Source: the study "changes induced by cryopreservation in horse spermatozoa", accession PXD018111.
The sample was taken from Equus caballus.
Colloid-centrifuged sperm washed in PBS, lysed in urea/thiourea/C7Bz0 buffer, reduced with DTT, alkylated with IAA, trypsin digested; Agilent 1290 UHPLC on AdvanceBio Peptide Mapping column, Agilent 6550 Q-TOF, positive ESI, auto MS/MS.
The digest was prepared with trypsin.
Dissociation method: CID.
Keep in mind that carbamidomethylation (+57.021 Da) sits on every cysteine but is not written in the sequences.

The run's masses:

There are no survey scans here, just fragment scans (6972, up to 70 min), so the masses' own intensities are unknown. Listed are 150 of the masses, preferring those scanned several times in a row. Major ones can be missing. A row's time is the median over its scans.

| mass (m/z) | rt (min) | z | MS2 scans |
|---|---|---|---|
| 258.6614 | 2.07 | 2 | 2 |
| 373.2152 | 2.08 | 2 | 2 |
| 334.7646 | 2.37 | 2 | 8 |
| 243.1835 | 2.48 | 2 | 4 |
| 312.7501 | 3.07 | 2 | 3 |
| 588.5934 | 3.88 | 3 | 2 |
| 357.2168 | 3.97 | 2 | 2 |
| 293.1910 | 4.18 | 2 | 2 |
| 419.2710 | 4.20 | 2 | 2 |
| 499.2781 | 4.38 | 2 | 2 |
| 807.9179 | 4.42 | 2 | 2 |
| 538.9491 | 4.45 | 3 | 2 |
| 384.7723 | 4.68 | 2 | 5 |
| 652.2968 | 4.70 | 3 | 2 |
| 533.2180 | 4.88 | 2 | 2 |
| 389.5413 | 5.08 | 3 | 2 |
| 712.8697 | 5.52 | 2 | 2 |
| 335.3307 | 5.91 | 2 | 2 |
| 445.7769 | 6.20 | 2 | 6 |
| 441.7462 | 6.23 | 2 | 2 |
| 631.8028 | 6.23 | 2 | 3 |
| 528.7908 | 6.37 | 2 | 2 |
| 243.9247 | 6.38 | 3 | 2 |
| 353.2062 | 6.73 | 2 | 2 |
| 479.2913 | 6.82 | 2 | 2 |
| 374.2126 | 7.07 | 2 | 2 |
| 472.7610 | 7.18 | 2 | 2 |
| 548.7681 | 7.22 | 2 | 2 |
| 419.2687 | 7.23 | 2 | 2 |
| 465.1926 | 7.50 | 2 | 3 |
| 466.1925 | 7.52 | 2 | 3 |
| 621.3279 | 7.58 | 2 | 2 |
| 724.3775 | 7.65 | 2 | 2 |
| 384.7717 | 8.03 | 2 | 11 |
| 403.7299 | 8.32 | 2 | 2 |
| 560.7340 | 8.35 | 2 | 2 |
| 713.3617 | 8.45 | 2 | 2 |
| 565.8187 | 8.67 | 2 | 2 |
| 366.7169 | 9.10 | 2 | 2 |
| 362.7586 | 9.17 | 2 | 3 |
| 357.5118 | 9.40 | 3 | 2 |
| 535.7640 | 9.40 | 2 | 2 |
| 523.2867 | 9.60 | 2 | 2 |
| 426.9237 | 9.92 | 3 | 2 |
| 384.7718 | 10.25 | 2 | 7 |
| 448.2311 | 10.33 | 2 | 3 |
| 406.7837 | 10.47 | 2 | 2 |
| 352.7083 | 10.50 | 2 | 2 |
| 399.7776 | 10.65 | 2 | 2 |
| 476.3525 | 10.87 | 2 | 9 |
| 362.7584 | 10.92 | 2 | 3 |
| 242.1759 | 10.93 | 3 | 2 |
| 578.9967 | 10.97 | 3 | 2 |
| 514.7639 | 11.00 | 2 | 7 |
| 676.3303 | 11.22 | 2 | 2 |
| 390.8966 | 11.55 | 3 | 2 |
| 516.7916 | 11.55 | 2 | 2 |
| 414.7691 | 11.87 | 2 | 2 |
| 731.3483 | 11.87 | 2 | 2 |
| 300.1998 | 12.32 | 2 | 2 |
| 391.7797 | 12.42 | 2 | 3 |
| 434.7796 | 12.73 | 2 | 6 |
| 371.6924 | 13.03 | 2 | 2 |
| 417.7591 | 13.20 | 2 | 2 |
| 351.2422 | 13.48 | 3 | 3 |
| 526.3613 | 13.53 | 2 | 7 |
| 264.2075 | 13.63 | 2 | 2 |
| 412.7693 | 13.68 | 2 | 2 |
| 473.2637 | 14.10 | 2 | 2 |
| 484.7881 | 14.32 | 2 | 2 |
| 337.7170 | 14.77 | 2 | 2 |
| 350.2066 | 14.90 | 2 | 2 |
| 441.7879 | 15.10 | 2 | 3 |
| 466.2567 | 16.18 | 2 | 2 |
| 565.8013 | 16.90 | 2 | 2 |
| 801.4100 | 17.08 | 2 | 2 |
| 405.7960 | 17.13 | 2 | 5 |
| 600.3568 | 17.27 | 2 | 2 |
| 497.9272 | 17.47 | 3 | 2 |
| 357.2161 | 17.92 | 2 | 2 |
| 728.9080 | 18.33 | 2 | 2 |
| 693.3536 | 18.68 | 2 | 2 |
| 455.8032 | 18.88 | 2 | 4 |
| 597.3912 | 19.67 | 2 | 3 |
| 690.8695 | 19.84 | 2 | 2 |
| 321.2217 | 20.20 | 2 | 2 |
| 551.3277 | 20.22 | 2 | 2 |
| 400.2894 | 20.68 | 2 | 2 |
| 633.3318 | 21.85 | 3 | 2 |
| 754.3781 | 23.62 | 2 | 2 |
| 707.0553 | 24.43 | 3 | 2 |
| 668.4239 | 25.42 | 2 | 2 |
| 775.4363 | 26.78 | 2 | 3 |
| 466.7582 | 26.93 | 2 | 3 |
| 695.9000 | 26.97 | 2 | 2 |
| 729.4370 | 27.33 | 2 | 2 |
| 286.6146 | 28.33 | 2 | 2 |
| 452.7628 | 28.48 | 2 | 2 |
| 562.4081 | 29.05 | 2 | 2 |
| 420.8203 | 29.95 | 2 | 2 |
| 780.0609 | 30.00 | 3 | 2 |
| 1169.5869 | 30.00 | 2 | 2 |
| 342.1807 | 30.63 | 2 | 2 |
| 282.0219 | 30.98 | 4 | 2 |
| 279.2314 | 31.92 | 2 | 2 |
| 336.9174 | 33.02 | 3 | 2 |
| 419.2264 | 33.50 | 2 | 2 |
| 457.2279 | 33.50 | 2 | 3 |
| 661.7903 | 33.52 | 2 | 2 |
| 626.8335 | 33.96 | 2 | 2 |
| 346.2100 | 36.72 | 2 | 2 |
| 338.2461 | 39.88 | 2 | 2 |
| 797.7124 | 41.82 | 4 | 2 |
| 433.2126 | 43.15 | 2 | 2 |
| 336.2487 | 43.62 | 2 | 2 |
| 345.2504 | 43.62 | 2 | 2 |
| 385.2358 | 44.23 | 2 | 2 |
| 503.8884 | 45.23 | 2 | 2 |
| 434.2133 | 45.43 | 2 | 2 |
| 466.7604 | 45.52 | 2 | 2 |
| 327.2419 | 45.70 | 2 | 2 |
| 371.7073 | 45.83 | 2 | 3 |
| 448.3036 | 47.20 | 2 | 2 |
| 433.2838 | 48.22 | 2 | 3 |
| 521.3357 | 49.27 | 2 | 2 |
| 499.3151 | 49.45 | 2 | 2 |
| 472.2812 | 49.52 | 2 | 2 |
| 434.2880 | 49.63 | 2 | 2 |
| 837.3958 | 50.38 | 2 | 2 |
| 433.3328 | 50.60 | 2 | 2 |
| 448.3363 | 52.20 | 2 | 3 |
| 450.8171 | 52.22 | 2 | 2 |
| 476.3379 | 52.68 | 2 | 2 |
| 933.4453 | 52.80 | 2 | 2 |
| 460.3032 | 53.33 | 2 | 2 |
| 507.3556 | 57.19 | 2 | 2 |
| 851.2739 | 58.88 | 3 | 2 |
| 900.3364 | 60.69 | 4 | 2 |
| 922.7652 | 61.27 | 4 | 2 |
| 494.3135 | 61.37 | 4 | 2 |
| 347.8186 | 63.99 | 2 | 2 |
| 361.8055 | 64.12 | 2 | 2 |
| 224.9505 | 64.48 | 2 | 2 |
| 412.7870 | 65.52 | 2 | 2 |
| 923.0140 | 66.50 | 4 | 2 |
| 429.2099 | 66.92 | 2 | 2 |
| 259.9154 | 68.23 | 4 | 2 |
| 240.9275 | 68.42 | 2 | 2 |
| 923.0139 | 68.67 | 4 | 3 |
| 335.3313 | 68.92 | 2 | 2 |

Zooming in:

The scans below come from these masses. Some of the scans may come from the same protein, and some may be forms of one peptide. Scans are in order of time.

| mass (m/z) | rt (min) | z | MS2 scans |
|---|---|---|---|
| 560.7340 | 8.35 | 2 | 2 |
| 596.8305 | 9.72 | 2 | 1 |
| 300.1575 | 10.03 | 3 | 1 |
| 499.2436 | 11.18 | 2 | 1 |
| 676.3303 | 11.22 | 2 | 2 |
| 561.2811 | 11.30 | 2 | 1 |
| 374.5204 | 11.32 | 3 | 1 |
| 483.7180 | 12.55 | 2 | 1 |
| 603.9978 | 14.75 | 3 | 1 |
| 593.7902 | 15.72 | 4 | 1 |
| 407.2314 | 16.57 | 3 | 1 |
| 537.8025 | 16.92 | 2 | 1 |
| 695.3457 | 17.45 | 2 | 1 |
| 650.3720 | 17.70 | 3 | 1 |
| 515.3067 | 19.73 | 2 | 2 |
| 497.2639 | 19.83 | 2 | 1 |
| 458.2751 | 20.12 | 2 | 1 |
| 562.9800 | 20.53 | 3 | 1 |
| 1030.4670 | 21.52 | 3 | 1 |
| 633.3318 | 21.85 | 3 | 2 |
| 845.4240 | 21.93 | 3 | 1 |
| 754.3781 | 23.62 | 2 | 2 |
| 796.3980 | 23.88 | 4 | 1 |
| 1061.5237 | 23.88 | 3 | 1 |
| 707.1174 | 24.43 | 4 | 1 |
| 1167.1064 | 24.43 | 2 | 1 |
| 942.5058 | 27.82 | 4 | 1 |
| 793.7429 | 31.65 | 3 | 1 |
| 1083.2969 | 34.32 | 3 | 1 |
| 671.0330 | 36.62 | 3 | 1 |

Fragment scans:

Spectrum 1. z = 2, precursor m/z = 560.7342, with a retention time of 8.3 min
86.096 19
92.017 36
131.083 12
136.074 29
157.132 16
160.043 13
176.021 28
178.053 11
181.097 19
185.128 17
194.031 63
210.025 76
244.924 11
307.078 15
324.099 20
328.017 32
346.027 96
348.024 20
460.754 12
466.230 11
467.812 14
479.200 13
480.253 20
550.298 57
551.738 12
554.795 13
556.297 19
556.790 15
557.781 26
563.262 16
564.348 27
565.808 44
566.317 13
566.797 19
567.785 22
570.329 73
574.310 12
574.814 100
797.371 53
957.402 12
Marked peaks: y4 = 480.253 | y7 +TDT = 797.371 | y8 +C = 957.402 | y8++ = 479.200 | b2 +YC = 324.099 | precursor-H2O++ = 551.738 | imm Y = 136.074
ID: YCTDTDFAK [probable]

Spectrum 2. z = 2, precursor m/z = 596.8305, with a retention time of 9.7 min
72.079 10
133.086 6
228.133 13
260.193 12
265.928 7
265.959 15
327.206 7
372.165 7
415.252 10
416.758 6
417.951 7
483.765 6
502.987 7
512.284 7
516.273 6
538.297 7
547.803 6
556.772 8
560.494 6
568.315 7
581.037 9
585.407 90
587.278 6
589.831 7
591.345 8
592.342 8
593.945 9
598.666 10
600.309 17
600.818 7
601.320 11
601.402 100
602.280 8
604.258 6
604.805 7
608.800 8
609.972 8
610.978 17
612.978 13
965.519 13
Marked peaks: y2 +IK = 260.193 | y8 = 965.519 | b2 +VQ = 228.133 | b3 +V = 327.206 | y9-H2O++ = 538.297 | b5-NH3 = 602.280 | imm V = 72.079
ID: VQVEYKGEIK [probable]

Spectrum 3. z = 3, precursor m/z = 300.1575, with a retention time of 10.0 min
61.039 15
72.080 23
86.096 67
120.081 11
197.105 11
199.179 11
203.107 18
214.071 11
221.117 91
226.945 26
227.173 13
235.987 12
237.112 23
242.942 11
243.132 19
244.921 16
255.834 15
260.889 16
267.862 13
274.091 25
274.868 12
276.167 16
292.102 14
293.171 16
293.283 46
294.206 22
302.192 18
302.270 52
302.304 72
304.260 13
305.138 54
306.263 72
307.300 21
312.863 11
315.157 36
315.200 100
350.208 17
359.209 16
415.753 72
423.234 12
Marked peaks: y2 +TR = 276.167 | y3 +F = 423.234 | b2-NH3 = 197.105 | imm F = 120.081
ID: GRFDFTR [probable]

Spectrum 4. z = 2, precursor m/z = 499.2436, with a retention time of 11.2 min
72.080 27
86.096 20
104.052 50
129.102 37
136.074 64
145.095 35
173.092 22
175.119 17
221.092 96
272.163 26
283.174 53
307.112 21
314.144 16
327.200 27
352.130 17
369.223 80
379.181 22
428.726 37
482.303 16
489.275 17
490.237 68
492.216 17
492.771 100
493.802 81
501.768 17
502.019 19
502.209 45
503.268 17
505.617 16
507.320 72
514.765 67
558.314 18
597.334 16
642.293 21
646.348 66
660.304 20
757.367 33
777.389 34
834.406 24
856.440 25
Marked peaks: y1 +R = 175.119 | y6 = 646.348 | y7 +M = 777.389 | y8 +G = 834.406 | b2 +YG = 221.092 | b3 +M = 352.130 | precursor-H2O++ = 490.237 | imm L/I = 86.096 | imm M = 104.052 | imm Y = 136.074
ID: YGMGTAIER [secure]

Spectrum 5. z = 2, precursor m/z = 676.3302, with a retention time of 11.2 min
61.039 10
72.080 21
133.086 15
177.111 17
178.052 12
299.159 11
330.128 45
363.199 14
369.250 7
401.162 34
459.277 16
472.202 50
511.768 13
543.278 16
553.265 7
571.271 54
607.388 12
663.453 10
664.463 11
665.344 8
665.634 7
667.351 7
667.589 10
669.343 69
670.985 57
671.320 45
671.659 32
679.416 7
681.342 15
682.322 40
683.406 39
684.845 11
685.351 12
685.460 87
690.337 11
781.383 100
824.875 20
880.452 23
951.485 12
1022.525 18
Marked peaks: y7 = 781.383 | y8 +V = 880.452 | y9 +A = 951.485 | y10 +A = 1022.525 | y10++ = 511.768 | b3 +DDV = 330.128 | b4 +A = 401.162 | b5 +A = 472.202 | b6 +V = 571.271 | b6-H2O = 553.265 | a6 = 543.278 | imm V = 72.080
ID: DDVAAVPDDVHAK [probable]

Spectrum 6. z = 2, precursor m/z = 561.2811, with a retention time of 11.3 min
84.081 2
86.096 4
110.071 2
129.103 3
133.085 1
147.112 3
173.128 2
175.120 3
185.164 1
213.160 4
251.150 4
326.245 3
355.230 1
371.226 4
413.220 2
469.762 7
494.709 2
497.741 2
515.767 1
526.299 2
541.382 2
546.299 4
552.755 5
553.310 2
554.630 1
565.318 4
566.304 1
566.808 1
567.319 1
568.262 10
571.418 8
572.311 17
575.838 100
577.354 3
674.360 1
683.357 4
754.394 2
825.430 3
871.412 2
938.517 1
Marked peaks: y1 +K = 147.112 | y7 = 871.412 | b2 +HL = 251.150 | y1-H2O = 129.103 | imm K-NH3 = 84.081 | imm L/I = 86.096 | imm H = 110.071
ID: HLPHDPMFK [probable]

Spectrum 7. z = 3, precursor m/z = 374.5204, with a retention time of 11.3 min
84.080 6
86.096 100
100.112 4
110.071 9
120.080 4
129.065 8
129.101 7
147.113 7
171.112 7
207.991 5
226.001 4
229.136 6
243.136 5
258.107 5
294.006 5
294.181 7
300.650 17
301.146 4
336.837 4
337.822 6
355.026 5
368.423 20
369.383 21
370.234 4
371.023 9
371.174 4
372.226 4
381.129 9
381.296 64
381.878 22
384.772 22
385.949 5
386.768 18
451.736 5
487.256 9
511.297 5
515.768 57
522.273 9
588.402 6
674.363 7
Marked peaks: y1 +K = 147.113 | y2 +F = 294.181 | y4 +PM = 522.273 | b4++ = 243.136 | b5++ +D = 300.650 | y1-H2O = 129.101 | imm K-NH3 = 84.080 | imm L/I = 86.096 | imm H = 110.071 | imm F = 120.080
ID: HLPHDPMFK [probable]

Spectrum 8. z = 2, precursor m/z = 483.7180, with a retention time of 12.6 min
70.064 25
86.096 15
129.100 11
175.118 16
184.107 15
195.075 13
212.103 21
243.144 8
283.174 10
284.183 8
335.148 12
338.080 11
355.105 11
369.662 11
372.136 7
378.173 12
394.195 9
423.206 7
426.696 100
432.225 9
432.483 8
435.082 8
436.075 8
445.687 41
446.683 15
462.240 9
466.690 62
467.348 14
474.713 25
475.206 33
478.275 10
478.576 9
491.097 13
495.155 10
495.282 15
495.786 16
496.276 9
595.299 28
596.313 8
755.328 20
Marked peaks: y1 +R = 175.118 | y2 +C = 335.148 | y4 +IF = 595.299 | y5 +C = 755.328 | y5++ = 378.173 | y6++ +P = 426.696 | b2 +NP = 212.103 | b3 +C = 372.136 | y5-NH3++ = 369.662 | b2-NH3 = 195.075 | b3-NH3 = 355.105 | a2 = 184.107 | precursor-H2O++ = 474.713 | precursor-NH3++ = 475.206 | imm P = 70.064 | imm L/I = 86.096
ID: NPCIFCR [probable]

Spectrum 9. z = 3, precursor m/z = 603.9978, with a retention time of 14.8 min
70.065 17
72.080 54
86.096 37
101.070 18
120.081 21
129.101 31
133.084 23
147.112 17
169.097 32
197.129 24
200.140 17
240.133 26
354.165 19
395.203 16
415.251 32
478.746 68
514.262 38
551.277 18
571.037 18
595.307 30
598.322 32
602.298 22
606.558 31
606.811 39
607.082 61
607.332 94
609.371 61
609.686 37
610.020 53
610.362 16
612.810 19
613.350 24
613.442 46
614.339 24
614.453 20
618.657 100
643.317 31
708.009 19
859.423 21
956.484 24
Marked peaks: y6 = 643.317 | b2-H2O = 197.129 | precursor-NH3+++ = 598.322 | imm P = 70.065 | imm V = 72.080 | imm L/I = 86.096 | imm Q = 101.070
ID: TLKAEVQVGLQPGQGER [uncertain]

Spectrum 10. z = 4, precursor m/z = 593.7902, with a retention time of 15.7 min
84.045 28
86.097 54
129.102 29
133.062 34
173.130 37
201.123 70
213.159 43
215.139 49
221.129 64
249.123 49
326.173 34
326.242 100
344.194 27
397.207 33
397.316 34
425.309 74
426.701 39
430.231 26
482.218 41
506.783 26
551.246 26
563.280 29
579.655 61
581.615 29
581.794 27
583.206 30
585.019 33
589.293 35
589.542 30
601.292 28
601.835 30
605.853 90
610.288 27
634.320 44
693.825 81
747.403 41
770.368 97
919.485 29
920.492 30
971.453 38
Marked peaks: y3 +FCR = 482.218 | y6++ +PCI = 426.701 | y10++ = 693.825 | b6++ = 344.194 | precursor-H2O++++ = 589.293 | precursor-NH3++++ = 589.542 | imm Q-NH3 = 84.045 | imm L/I = 86.097
ID: KLICATNGQTYRNPCIFCR [uncertain]

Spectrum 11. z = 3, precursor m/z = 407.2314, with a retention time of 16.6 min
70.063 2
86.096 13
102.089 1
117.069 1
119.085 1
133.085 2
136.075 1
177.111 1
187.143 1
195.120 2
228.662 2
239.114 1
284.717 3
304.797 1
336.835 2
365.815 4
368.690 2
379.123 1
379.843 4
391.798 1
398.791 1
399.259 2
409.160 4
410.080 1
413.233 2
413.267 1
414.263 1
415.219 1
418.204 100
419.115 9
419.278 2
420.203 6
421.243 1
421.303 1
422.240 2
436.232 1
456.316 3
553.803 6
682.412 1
Marked peaks: y4 = 456.316 | y4++ = 228.662 | y6 +PE = 682.412 | y9++ +THW = 553.803 | a2 = 187.143 | imm P = 70.063 | imm L/I = 86.096
ID: ITHWPEPIVK [probable]

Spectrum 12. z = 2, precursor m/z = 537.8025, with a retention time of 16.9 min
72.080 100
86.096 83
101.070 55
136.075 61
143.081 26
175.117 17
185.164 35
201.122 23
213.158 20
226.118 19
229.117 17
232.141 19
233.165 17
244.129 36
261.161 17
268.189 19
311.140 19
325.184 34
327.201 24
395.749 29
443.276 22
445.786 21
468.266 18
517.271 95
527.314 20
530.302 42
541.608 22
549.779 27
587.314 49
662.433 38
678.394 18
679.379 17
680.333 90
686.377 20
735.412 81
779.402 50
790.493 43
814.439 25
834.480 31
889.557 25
Marked peaks: y1 +R = 175.117 | y5 = 587.314 | y6 +V = 686.377 | y7 +Q = 814.439 | b2 +IF = 261.161 | a2 = 233.165 | int. QVP = 325.184 | imm V = 72.080 | imm L/I = 86.096 | imm Q = 101.070
ID: IFQVPSEVR [secure]

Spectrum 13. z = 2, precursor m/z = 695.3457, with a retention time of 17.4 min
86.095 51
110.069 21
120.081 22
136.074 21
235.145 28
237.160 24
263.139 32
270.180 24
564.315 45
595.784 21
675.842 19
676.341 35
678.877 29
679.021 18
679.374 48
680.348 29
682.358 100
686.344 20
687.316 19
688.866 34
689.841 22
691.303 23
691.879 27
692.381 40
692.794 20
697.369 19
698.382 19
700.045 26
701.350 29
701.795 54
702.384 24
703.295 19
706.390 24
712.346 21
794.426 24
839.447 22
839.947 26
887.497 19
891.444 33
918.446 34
Marked peaks: y8 = 918.446 | precursor-H2O++ = 686.344 | imm L/I = 86.095
ID: LAASEPGWLTCGK [uncertain]

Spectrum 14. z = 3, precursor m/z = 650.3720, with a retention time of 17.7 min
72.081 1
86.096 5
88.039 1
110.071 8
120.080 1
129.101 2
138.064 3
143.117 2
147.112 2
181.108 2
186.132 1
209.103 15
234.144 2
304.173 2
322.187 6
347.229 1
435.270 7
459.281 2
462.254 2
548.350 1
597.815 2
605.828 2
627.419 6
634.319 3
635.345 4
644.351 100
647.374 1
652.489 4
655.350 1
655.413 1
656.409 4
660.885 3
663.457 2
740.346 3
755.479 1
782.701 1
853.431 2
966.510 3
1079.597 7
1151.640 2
Marked peaks: y6 = 656.409 | y7 +V = 755.479 | b11++ = 597.815 | imm V = 72.081 | imm L/I = 86.096
ID: RPSVALAEQNQVATLPVR [uncertain]

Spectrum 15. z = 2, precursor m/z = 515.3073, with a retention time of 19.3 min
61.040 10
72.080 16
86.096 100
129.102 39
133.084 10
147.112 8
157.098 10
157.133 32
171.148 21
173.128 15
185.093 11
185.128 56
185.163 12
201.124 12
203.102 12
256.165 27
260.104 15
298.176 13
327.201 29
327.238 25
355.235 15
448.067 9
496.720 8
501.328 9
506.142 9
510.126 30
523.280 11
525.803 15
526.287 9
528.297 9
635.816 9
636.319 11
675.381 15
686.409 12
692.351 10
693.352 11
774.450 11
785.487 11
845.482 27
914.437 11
Marked peaks: y1 +K = 147.112 | y6 = 675.381 | y7 +V = 774.450 | y8 +A = 845.482 | b2 +LA = 185.128 | b3 +A = 256.165 | b4 +V = 355.235 | y1-H2O = 129.102 | a2 = 157.133 | a4 = 327.238 | int. VT-CO = 173.128 | int. VT = 201.124 | imm V = 72.080 | imm L/I = 86.096
ID: LAAVTGAIWK [probable]

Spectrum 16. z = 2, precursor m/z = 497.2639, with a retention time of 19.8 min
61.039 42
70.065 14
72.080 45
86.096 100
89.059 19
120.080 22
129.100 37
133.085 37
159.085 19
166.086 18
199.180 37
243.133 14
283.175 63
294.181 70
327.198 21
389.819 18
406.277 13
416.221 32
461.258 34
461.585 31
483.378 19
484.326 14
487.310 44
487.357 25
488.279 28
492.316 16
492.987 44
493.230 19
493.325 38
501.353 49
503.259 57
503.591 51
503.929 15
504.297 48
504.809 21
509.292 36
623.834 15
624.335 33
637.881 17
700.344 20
Marked peaks: nothing assigned
ID: unknown

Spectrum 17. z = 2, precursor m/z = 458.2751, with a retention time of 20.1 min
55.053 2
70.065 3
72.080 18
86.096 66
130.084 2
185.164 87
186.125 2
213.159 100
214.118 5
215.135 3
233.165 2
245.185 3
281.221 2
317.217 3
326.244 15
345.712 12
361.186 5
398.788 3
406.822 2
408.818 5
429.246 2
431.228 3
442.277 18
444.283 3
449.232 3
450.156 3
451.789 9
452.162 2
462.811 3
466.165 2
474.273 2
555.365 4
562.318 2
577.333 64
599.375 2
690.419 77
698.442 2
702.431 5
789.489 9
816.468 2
Marked peaks: y4 = 442.277 | y5 +I = 555.365 | y6 +F = 702.431 | y7 +N = 816.468 | b2 +VN = 214.118 | b3 +F = 361.186 | b4 +I = 474.273 | a2 = 186.125 | imm P = 70.065 | imm V = 72.080 | imm L/I = 86.096
ID: VNFIPGLR [probable]

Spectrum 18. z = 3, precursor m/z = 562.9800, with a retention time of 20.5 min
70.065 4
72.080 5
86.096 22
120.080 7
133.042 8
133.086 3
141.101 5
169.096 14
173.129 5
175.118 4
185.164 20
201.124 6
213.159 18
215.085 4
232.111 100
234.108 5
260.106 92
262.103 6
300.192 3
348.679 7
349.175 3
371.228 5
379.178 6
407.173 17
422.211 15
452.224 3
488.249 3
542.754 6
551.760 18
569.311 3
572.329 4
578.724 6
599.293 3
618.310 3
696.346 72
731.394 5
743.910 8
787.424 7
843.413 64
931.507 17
Marked peaks: y1 +R = 175.118 | y7 = 787.424 | y13++ = 743.910 | b2 +LS = 201.124 | a2 = 173.129 | imm V = 72.080 | imm L/I = 86.096
ID: LSSIEELKEIDVGVR [uncertain]

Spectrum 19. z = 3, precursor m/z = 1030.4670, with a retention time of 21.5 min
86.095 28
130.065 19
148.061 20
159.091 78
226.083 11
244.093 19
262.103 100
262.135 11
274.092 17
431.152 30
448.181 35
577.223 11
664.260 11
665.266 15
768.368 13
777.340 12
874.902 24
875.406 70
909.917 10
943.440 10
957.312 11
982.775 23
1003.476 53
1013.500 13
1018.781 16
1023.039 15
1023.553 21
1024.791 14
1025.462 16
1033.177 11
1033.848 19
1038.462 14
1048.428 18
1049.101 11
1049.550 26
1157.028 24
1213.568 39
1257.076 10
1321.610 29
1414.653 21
Marked peaks: y1 +E = 148.061 | y2 +N = 262.103 | y3 +W = 448.181 | y4 +E = 577.223 | y5 +S = 664.260 | y6 +L = 777.340 | b9 = 1038.462 | b14++ = 768.368 | b21++ = 1157.028 | b22++ +L = 1213.568 | b23++ +S = 1257.076 | b24++ +E = 1321.610 | b25++ +W = 1414.653 | y2-H2O = 244.093 | y3-NH3 = 431.152 | b6-NH3 = 665.266 | precursor-NH3+++ = 1024.791 | imm L/I = 86.095 | imm W = 159.091
ID: YKDSTSLDQSPAEIPAHEEDVLSEWNE [probable]

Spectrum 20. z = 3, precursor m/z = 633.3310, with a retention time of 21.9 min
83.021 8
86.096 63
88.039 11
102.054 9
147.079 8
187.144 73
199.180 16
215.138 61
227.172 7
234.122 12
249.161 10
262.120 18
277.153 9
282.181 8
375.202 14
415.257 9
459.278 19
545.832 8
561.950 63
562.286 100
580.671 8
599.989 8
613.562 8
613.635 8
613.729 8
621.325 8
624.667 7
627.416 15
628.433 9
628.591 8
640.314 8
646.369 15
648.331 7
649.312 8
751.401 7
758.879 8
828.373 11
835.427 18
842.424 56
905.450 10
Marked peaks: nothing assigned
ID: unknown

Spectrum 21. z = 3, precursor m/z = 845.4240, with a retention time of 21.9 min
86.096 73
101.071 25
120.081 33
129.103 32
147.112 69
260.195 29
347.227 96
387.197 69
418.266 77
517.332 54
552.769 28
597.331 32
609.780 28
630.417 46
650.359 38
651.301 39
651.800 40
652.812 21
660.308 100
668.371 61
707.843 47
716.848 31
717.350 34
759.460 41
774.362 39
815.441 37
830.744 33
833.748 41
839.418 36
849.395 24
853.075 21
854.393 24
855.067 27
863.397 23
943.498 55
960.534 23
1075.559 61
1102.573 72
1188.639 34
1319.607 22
Marked peaks: y1 +K = 147.112 | y2 +I = 260.195 | y3 +S = 347.227 | y4 +A = 418.266 | y5 +V = 517.332 | y6 +I = 630.417 | y7 +E = 759.460 | y10 +DNN = 1102.573 | b3 +ETR = 387.197 | b5 +PL = 597.331 | b6 +A = 668.371 | b7 +F = 815.441 | b8 +Q = 943.498 | b10++ +CD = 609.780 | b11 +T = 1319.607 | b11++ = 660.308 | b12++ +L = 716.848 | b13++ +D = 774.362 | y1-H2O = 129.103 | b6-H2O = 650.359 | b11-H2O++ = 651.301 | b11-NH3++ = 651.800 | b12-H2O++ = 707.843 | precursor-H2O+++ = 839.418 | imm L/I = 86.096 | imm Q = 101.071 | imm F = 120.081 | b12++ iso1 = 717.350
ID: ETRPLAFQCDTLDNNEIVASIK [secure]

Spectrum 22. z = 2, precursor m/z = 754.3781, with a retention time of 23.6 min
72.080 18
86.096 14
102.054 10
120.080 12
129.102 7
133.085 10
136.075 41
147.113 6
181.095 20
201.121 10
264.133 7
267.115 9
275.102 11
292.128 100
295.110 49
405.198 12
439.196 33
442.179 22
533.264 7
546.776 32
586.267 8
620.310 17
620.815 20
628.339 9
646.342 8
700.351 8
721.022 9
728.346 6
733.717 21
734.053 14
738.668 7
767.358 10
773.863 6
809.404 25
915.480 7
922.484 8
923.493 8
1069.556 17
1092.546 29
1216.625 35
Marked peaks: y1 +K = 147.113 | y3 +EE = 405.198 | y4 +Q = 533.264 | y5 +L = 646.342 | y6 +Y = 809.404 | y7 +I = 922.484 | y8 +F = 1069.556 | y9 +F = 1216.625 | b2 +YQ = 292.128 | b3 +F = 439.196 | b4 +F = 586.267 | y1-H2O = 129.102 | b2-NH3 = 275.102 | a2 = 264.133 | imm L/I = 86.096 | imm E = 102.054 | imm F = 120.080 | imm Y = 136.075 | y7 iso1 = 923.493
ID: YQFFIYLQEEK [secure]

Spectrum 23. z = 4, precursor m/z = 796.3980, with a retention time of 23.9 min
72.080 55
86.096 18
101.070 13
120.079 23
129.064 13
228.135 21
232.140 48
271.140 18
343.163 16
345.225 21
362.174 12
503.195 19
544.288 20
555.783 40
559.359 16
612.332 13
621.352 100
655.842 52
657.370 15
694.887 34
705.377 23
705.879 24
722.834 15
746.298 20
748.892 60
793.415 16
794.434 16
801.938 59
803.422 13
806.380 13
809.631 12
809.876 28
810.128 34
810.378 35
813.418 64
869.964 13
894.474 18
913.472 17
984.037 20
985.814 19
Marked peaks: y5 = 544.288 | y6 +I = 657.370 | y7 +H = 794.434 | y10++ +GCV = 555.783 | y11++ +L = 612.332 | y12++ +S = 655.842 | y13++ +V = 705.377 | y14++ +S = 748.892 | y15++ +E = 813.418 | y16++ +L = 869.964 | y17++ +S = 913.472 | y27+++ = 985.814 | b2 +GA = 129.064 | b3 +V = 228.135 | b4 +D = 343.163 | b5 +C = 503.195 | b7 +GW = 746.298 | b14++ = 722.834 | a2 = 101.070 | imm V = 72.080 | imm L/I = 86.096 | y13++ iso1 = 705.879
ID: GAVDCGWGKPISESLESVSLGCVHISPANR [probable]

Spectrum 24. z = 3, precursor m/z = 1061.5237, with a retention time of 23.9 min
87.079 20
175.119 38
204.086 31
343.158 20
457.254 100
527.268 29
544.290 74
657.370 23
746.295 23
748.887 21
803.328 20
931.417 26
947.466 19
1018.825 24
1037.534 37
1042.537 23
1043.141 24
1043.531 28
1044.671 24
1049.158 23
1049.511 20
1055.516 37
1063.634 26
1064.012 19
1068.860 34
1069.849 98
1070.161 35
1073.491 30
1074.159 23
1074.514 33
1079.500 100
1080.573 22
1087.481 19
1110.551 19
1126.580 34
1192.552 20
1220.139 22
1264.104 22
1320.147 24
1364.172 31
Same neutral mass as scan 23, in a different charge state and at about the same time. Shared peaks include scan 23's b4, b7, y5, y6 and y14++.
Marked peaks: y1 +R = 175.119 | y4 +PAN = 457.254 | y5 +S = 544.290 | y6 +I = 657.370 | y9++ +CVH = 527.268 | y10 +G = 1110.551 | y14++ = 748.887 | y21++ = 1126.580 | b4 = 343.158 | b7 +CGW = 746.295 | b8 +G = 803.328 | b9 +K = 931.417 | b25++ = 1320.147 | precursor-H2O+++ = 1055.516
ID: GAVDCGWGKPISESLESVSLGCVHISPANR [probable]

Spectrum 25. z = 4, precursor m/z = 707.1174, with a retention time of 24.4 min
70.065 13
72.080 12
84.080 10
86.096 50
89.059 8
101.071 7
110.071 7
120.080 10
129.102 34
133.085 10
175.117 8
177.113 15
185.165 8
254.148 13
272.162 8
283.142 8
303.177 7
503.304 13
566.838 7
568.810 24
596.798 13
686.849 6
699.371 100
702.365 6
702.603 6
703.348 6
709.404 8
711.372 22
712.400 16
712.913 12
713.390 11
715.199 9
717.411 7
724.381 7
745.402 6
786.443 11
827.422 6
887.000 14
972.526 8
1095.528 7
Marked peaks: y1 +R = 175.117 | y6 = 745.402 | y15++ = 827.422 | precursor-H2O++++ = 702.603 | int. ALS-H2O = 254.148 | int. ALS = 272.162 | imm P = 70.065 | imm V = 72.080 | imm K-NH3 = 84.080 | imm L/I = 86.096 | imm Q = 101.071 | imm H = 110.071 | imm F = 120.080
ID: KWEFTVPFHQALSGFHPAPLCSIR [uncertain]

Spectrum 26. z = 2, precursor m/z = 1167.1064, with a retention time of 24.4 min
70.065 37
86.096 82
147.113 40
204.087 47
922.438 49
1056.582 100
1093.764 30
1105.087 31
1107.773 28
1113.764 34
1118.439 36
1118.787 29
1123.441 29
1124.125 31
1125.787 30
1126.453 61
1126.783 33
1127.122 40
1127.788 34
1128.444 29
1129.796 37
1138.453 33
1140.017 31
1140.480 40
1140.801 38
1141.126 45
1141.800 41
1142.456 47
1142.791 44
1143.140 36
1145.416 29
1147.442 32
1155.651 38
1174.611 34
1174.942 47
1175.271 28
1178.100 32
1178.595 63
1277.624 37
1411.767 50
Marked peaks: y1 +K = 147.113 | y11 = 1056.582 | y12 +V = 1155.651 | y15 +GAQ = 1411.767 | b9 = 922.438 | b13 = 1277.624 | imm P = 70.065 | imm L/I = 86.096
ID: NFYGGNGIVGAQVPLGAGVALACK [uncertain]

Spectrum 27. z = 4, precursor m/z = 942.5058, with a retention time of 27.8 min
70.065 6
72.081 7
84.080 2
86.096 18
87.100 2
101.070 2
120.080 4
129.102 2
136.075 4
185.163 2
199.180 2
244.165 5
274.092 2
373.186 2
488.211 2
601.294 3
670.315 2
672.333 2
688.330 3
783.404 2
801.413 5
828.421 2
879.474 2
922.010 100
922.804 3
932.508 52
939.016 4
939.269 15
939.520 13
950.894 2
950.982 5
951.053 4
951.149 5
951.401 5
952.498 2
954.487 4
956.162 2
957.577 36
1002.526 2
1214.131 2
Marked peaks: y2 +PK = 244.165 | y9 = 1002.526 | y1-H2O = 129.102 | a2 = 185.163 | imm P = 70.065 | imm V = 72.081 | imm K-NH3 = 84.080 | imm L/I = 86.096 | imm Q = 101.070 | imm F = 120.080 | imm L/I iso1 = 87.100
ID: LVQFQAPHLMGPHLGLESQAGGGVINLNAFDPTLPK [uncertain]

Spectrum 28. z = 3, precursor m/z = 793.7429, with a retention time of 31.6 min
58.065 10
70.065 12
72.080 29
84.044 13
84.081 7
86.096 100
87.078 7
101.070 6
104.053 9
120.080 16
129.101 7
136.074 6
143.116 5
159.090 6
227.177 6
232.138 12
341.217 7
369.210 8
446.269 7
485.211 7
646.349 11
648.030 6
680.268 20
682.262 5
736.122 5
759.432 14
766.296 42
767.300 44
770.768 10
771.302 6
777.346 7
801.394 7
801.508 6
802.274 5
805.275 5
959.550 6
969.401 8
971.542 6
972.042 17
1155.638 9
Marked peaks: y2 +GR = 232.138 | y4 +LT = 446.269 | y6 +AE = 646.349 | y7 +L = 759.432 | y9 +SI = 959.550 | imm V = 72.080 | imm E-H2O = 84.044 | imm L/I = 86.096 | imm Q = 101.070 | imm Y = 136.074
ID: AHGLCYAYGLSVQSILAELTGR [uncertain]

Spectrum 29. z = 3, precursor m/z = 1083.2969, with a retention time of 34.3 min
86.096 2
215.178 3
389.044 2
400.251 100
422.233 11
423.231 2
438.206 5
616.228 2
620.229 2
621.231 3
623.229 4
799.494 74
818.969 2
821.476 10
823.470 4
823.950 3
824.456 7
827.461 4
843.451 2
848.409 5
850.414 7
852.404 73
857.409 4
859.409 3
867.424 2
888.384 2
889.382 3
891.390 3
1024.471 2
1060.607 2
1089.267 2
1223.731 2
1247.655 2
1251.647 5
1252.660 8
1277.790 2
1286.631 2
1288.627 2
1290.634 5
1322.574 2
Marked peaks: nothing assigned
ID: unassigned

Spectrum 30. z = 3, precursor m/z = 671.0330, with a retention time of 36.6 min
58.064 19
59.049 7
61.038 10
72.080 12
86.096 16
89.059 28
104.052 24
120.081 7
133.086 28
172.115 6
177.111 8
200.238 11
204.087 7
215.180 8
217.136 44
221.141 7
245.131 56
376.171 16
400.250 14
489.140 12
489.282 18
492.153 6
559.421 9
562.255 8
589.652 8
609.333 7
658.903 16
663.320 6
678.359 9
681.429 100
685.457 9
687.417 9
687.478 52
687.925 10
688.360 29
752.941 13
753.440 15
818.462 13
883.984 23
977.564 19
Marked peaks: y8 = 977.564 | y8++ = 489.282 | y11++ +LLL = 658.903 | y12++ +G = 687.417 | y13++ +M = 752.941 | y14++ +M = 818.462 | y15++ +M = 883.984 | y15+++ = 589.652 | b2 +ML = 245.131 | b3 +M = 376.171 | a2 = 217.136 | imm V = 72.080 | imm L/I = 86.096 | imm M = 104.052 | y12++ iso1 = 687.925 | y13++ iso1 = 753.440
ID: MLMMMGLLLPLVYAMKR [probable]

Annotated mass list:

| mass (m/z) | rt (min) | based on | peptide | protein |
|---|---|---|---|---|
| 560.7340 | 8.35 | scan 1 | YCTDTDFAK | Fibronectin type-II domain-containing protein (A0A3Q2I063) |
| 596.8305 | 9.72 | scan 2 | VQVEYKGEIK | HSPA2 |
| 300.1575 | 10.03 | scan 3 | GRFDFTR | Kazal-like domain-containing protein (A0A9L0S0X5) |
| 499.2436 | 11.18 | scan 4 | YGMGTAIER | PDHA2 |
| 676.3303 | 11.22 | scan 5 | DDVAAVPDDVHAK | HSPB9 |
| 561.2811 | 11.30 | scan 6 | HLPHDPMFK | Citrate synthase (F6XMS1) |
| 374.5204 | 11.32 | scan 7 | HLPHDPMFK | Citrate synthase (F6XMS1) |
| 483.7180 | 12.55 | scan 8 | NPCIFCR | Kazal-like domain-containing protein (A0A9L0S0X5) |
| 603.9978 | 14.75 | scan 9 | TLKAEVQVGLQPGQGER (uncertain) | ARMT1, if the peptide is right |
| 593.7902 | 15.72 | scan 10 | KLICATNGQTYRNPCIFCR (uncertain) | Kazal-like domain-containing protein (A0A9L0S0X5), if the peptide is right |
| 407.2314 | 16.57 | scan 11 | ITHWPEPIVK | PEBP4 |
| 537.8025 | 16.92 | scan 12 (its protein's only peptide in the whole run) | IFQVPSEVR | SPATA19 (rests on one peptide) |
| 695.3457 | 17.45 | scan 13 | LAASEPGWLTCGK (uncertain) | ARMT1, if the peptide is right |
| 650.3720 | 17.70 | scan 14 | RPSVALAEQNQVATLPVR (uncertain) | HSPB9, if the peptide is right |
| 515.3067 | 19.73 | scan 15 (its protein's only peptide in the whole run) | LAAVTGAIWK | ODAD2 (rests on one peptide) |
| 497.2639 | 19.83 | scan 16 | no label | - |
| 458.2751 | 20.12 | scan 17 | VNFIPGLR | PDHA2 |
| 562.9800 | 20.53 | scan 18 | LSSIEELKEIDVGVR (uncertain) | PDHA2, if the peptide is right |
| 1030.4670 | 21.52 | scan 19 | YKDSTSLDQSPAEIPAHEEDVLSEWNE | SPACA1 |
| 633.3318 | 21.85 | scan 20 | no label | - |
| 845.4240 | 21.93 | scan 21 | ETRPLAFQCDTLDNNEIVASIK | SPACA1 |
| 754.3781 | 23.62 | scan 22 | YQFFIYLQEEK | PEBP4 |
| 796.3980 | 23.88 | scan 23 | GAVDCGWGKPISESLESVSLGCVHISPANR | SPACA1 |
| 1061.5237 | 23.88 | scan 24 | GAVDCGWGKPISESLESVSLGCVHISPANR | SPACA1 |
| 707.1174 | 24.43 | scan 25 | KWEFTVPFHQALSGFHPAPLCSIR (uncertain) | ARMT1, if the peptide is right |
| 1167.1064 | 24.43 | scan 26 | NFYGGNGIVGAQVPLGAGVALACK (uncertain) | PDHA2, if the peptide is right |
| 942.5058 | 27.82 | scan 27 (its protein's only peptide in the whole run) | LVQFQAPHLMGPHLGLESQAGGGVINLNAFDPTLPK (uncertain) | FAHD2A, if the peptide is right (rests on one peptide) |
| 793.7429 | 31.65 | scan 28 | AHGLCYAYGLSVQSILAELTGR (uncertain) | PDHA2, if the peptide is right |
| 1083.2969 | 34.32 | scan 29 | no label | - |
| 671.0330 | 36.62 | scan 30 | MLMMMGLLLPLVYAMKR | CYC1 |

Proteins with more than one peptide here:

- Scans 3 and 8: 2 peptides of Kazal-like domain-containing protein (LOC102149479, A0A9L0S0X5). These scans cover residues 62-68 and 75-81 of its 85 residues. Scan 10 may belong here too.
- Scans 4 and 17: 2 peptides of Pyruvate dehydrogenase E1 component subunit alpha (PDHA2, A0A5F5PZG6). These scans cover residues 276-284 and 295-302 of its 439 residues. Scans 18, 26 and 28 may belong here too.
- Scans 11 and 22: 2 peptides of Phosphatidylethanolamine binding protein 4 (PEBP4, A0A9L0T910). These scans cover residues 180-189 and 259-269 of its 332 residues.
- Scans 19, 21, 23 and 24: 3 peptides of Sperm acrosome associated 1 (SPACA1, A0A9L0SUM9). These scans cover residues 123-152, 181-202 and 275-301 of its 301 residues.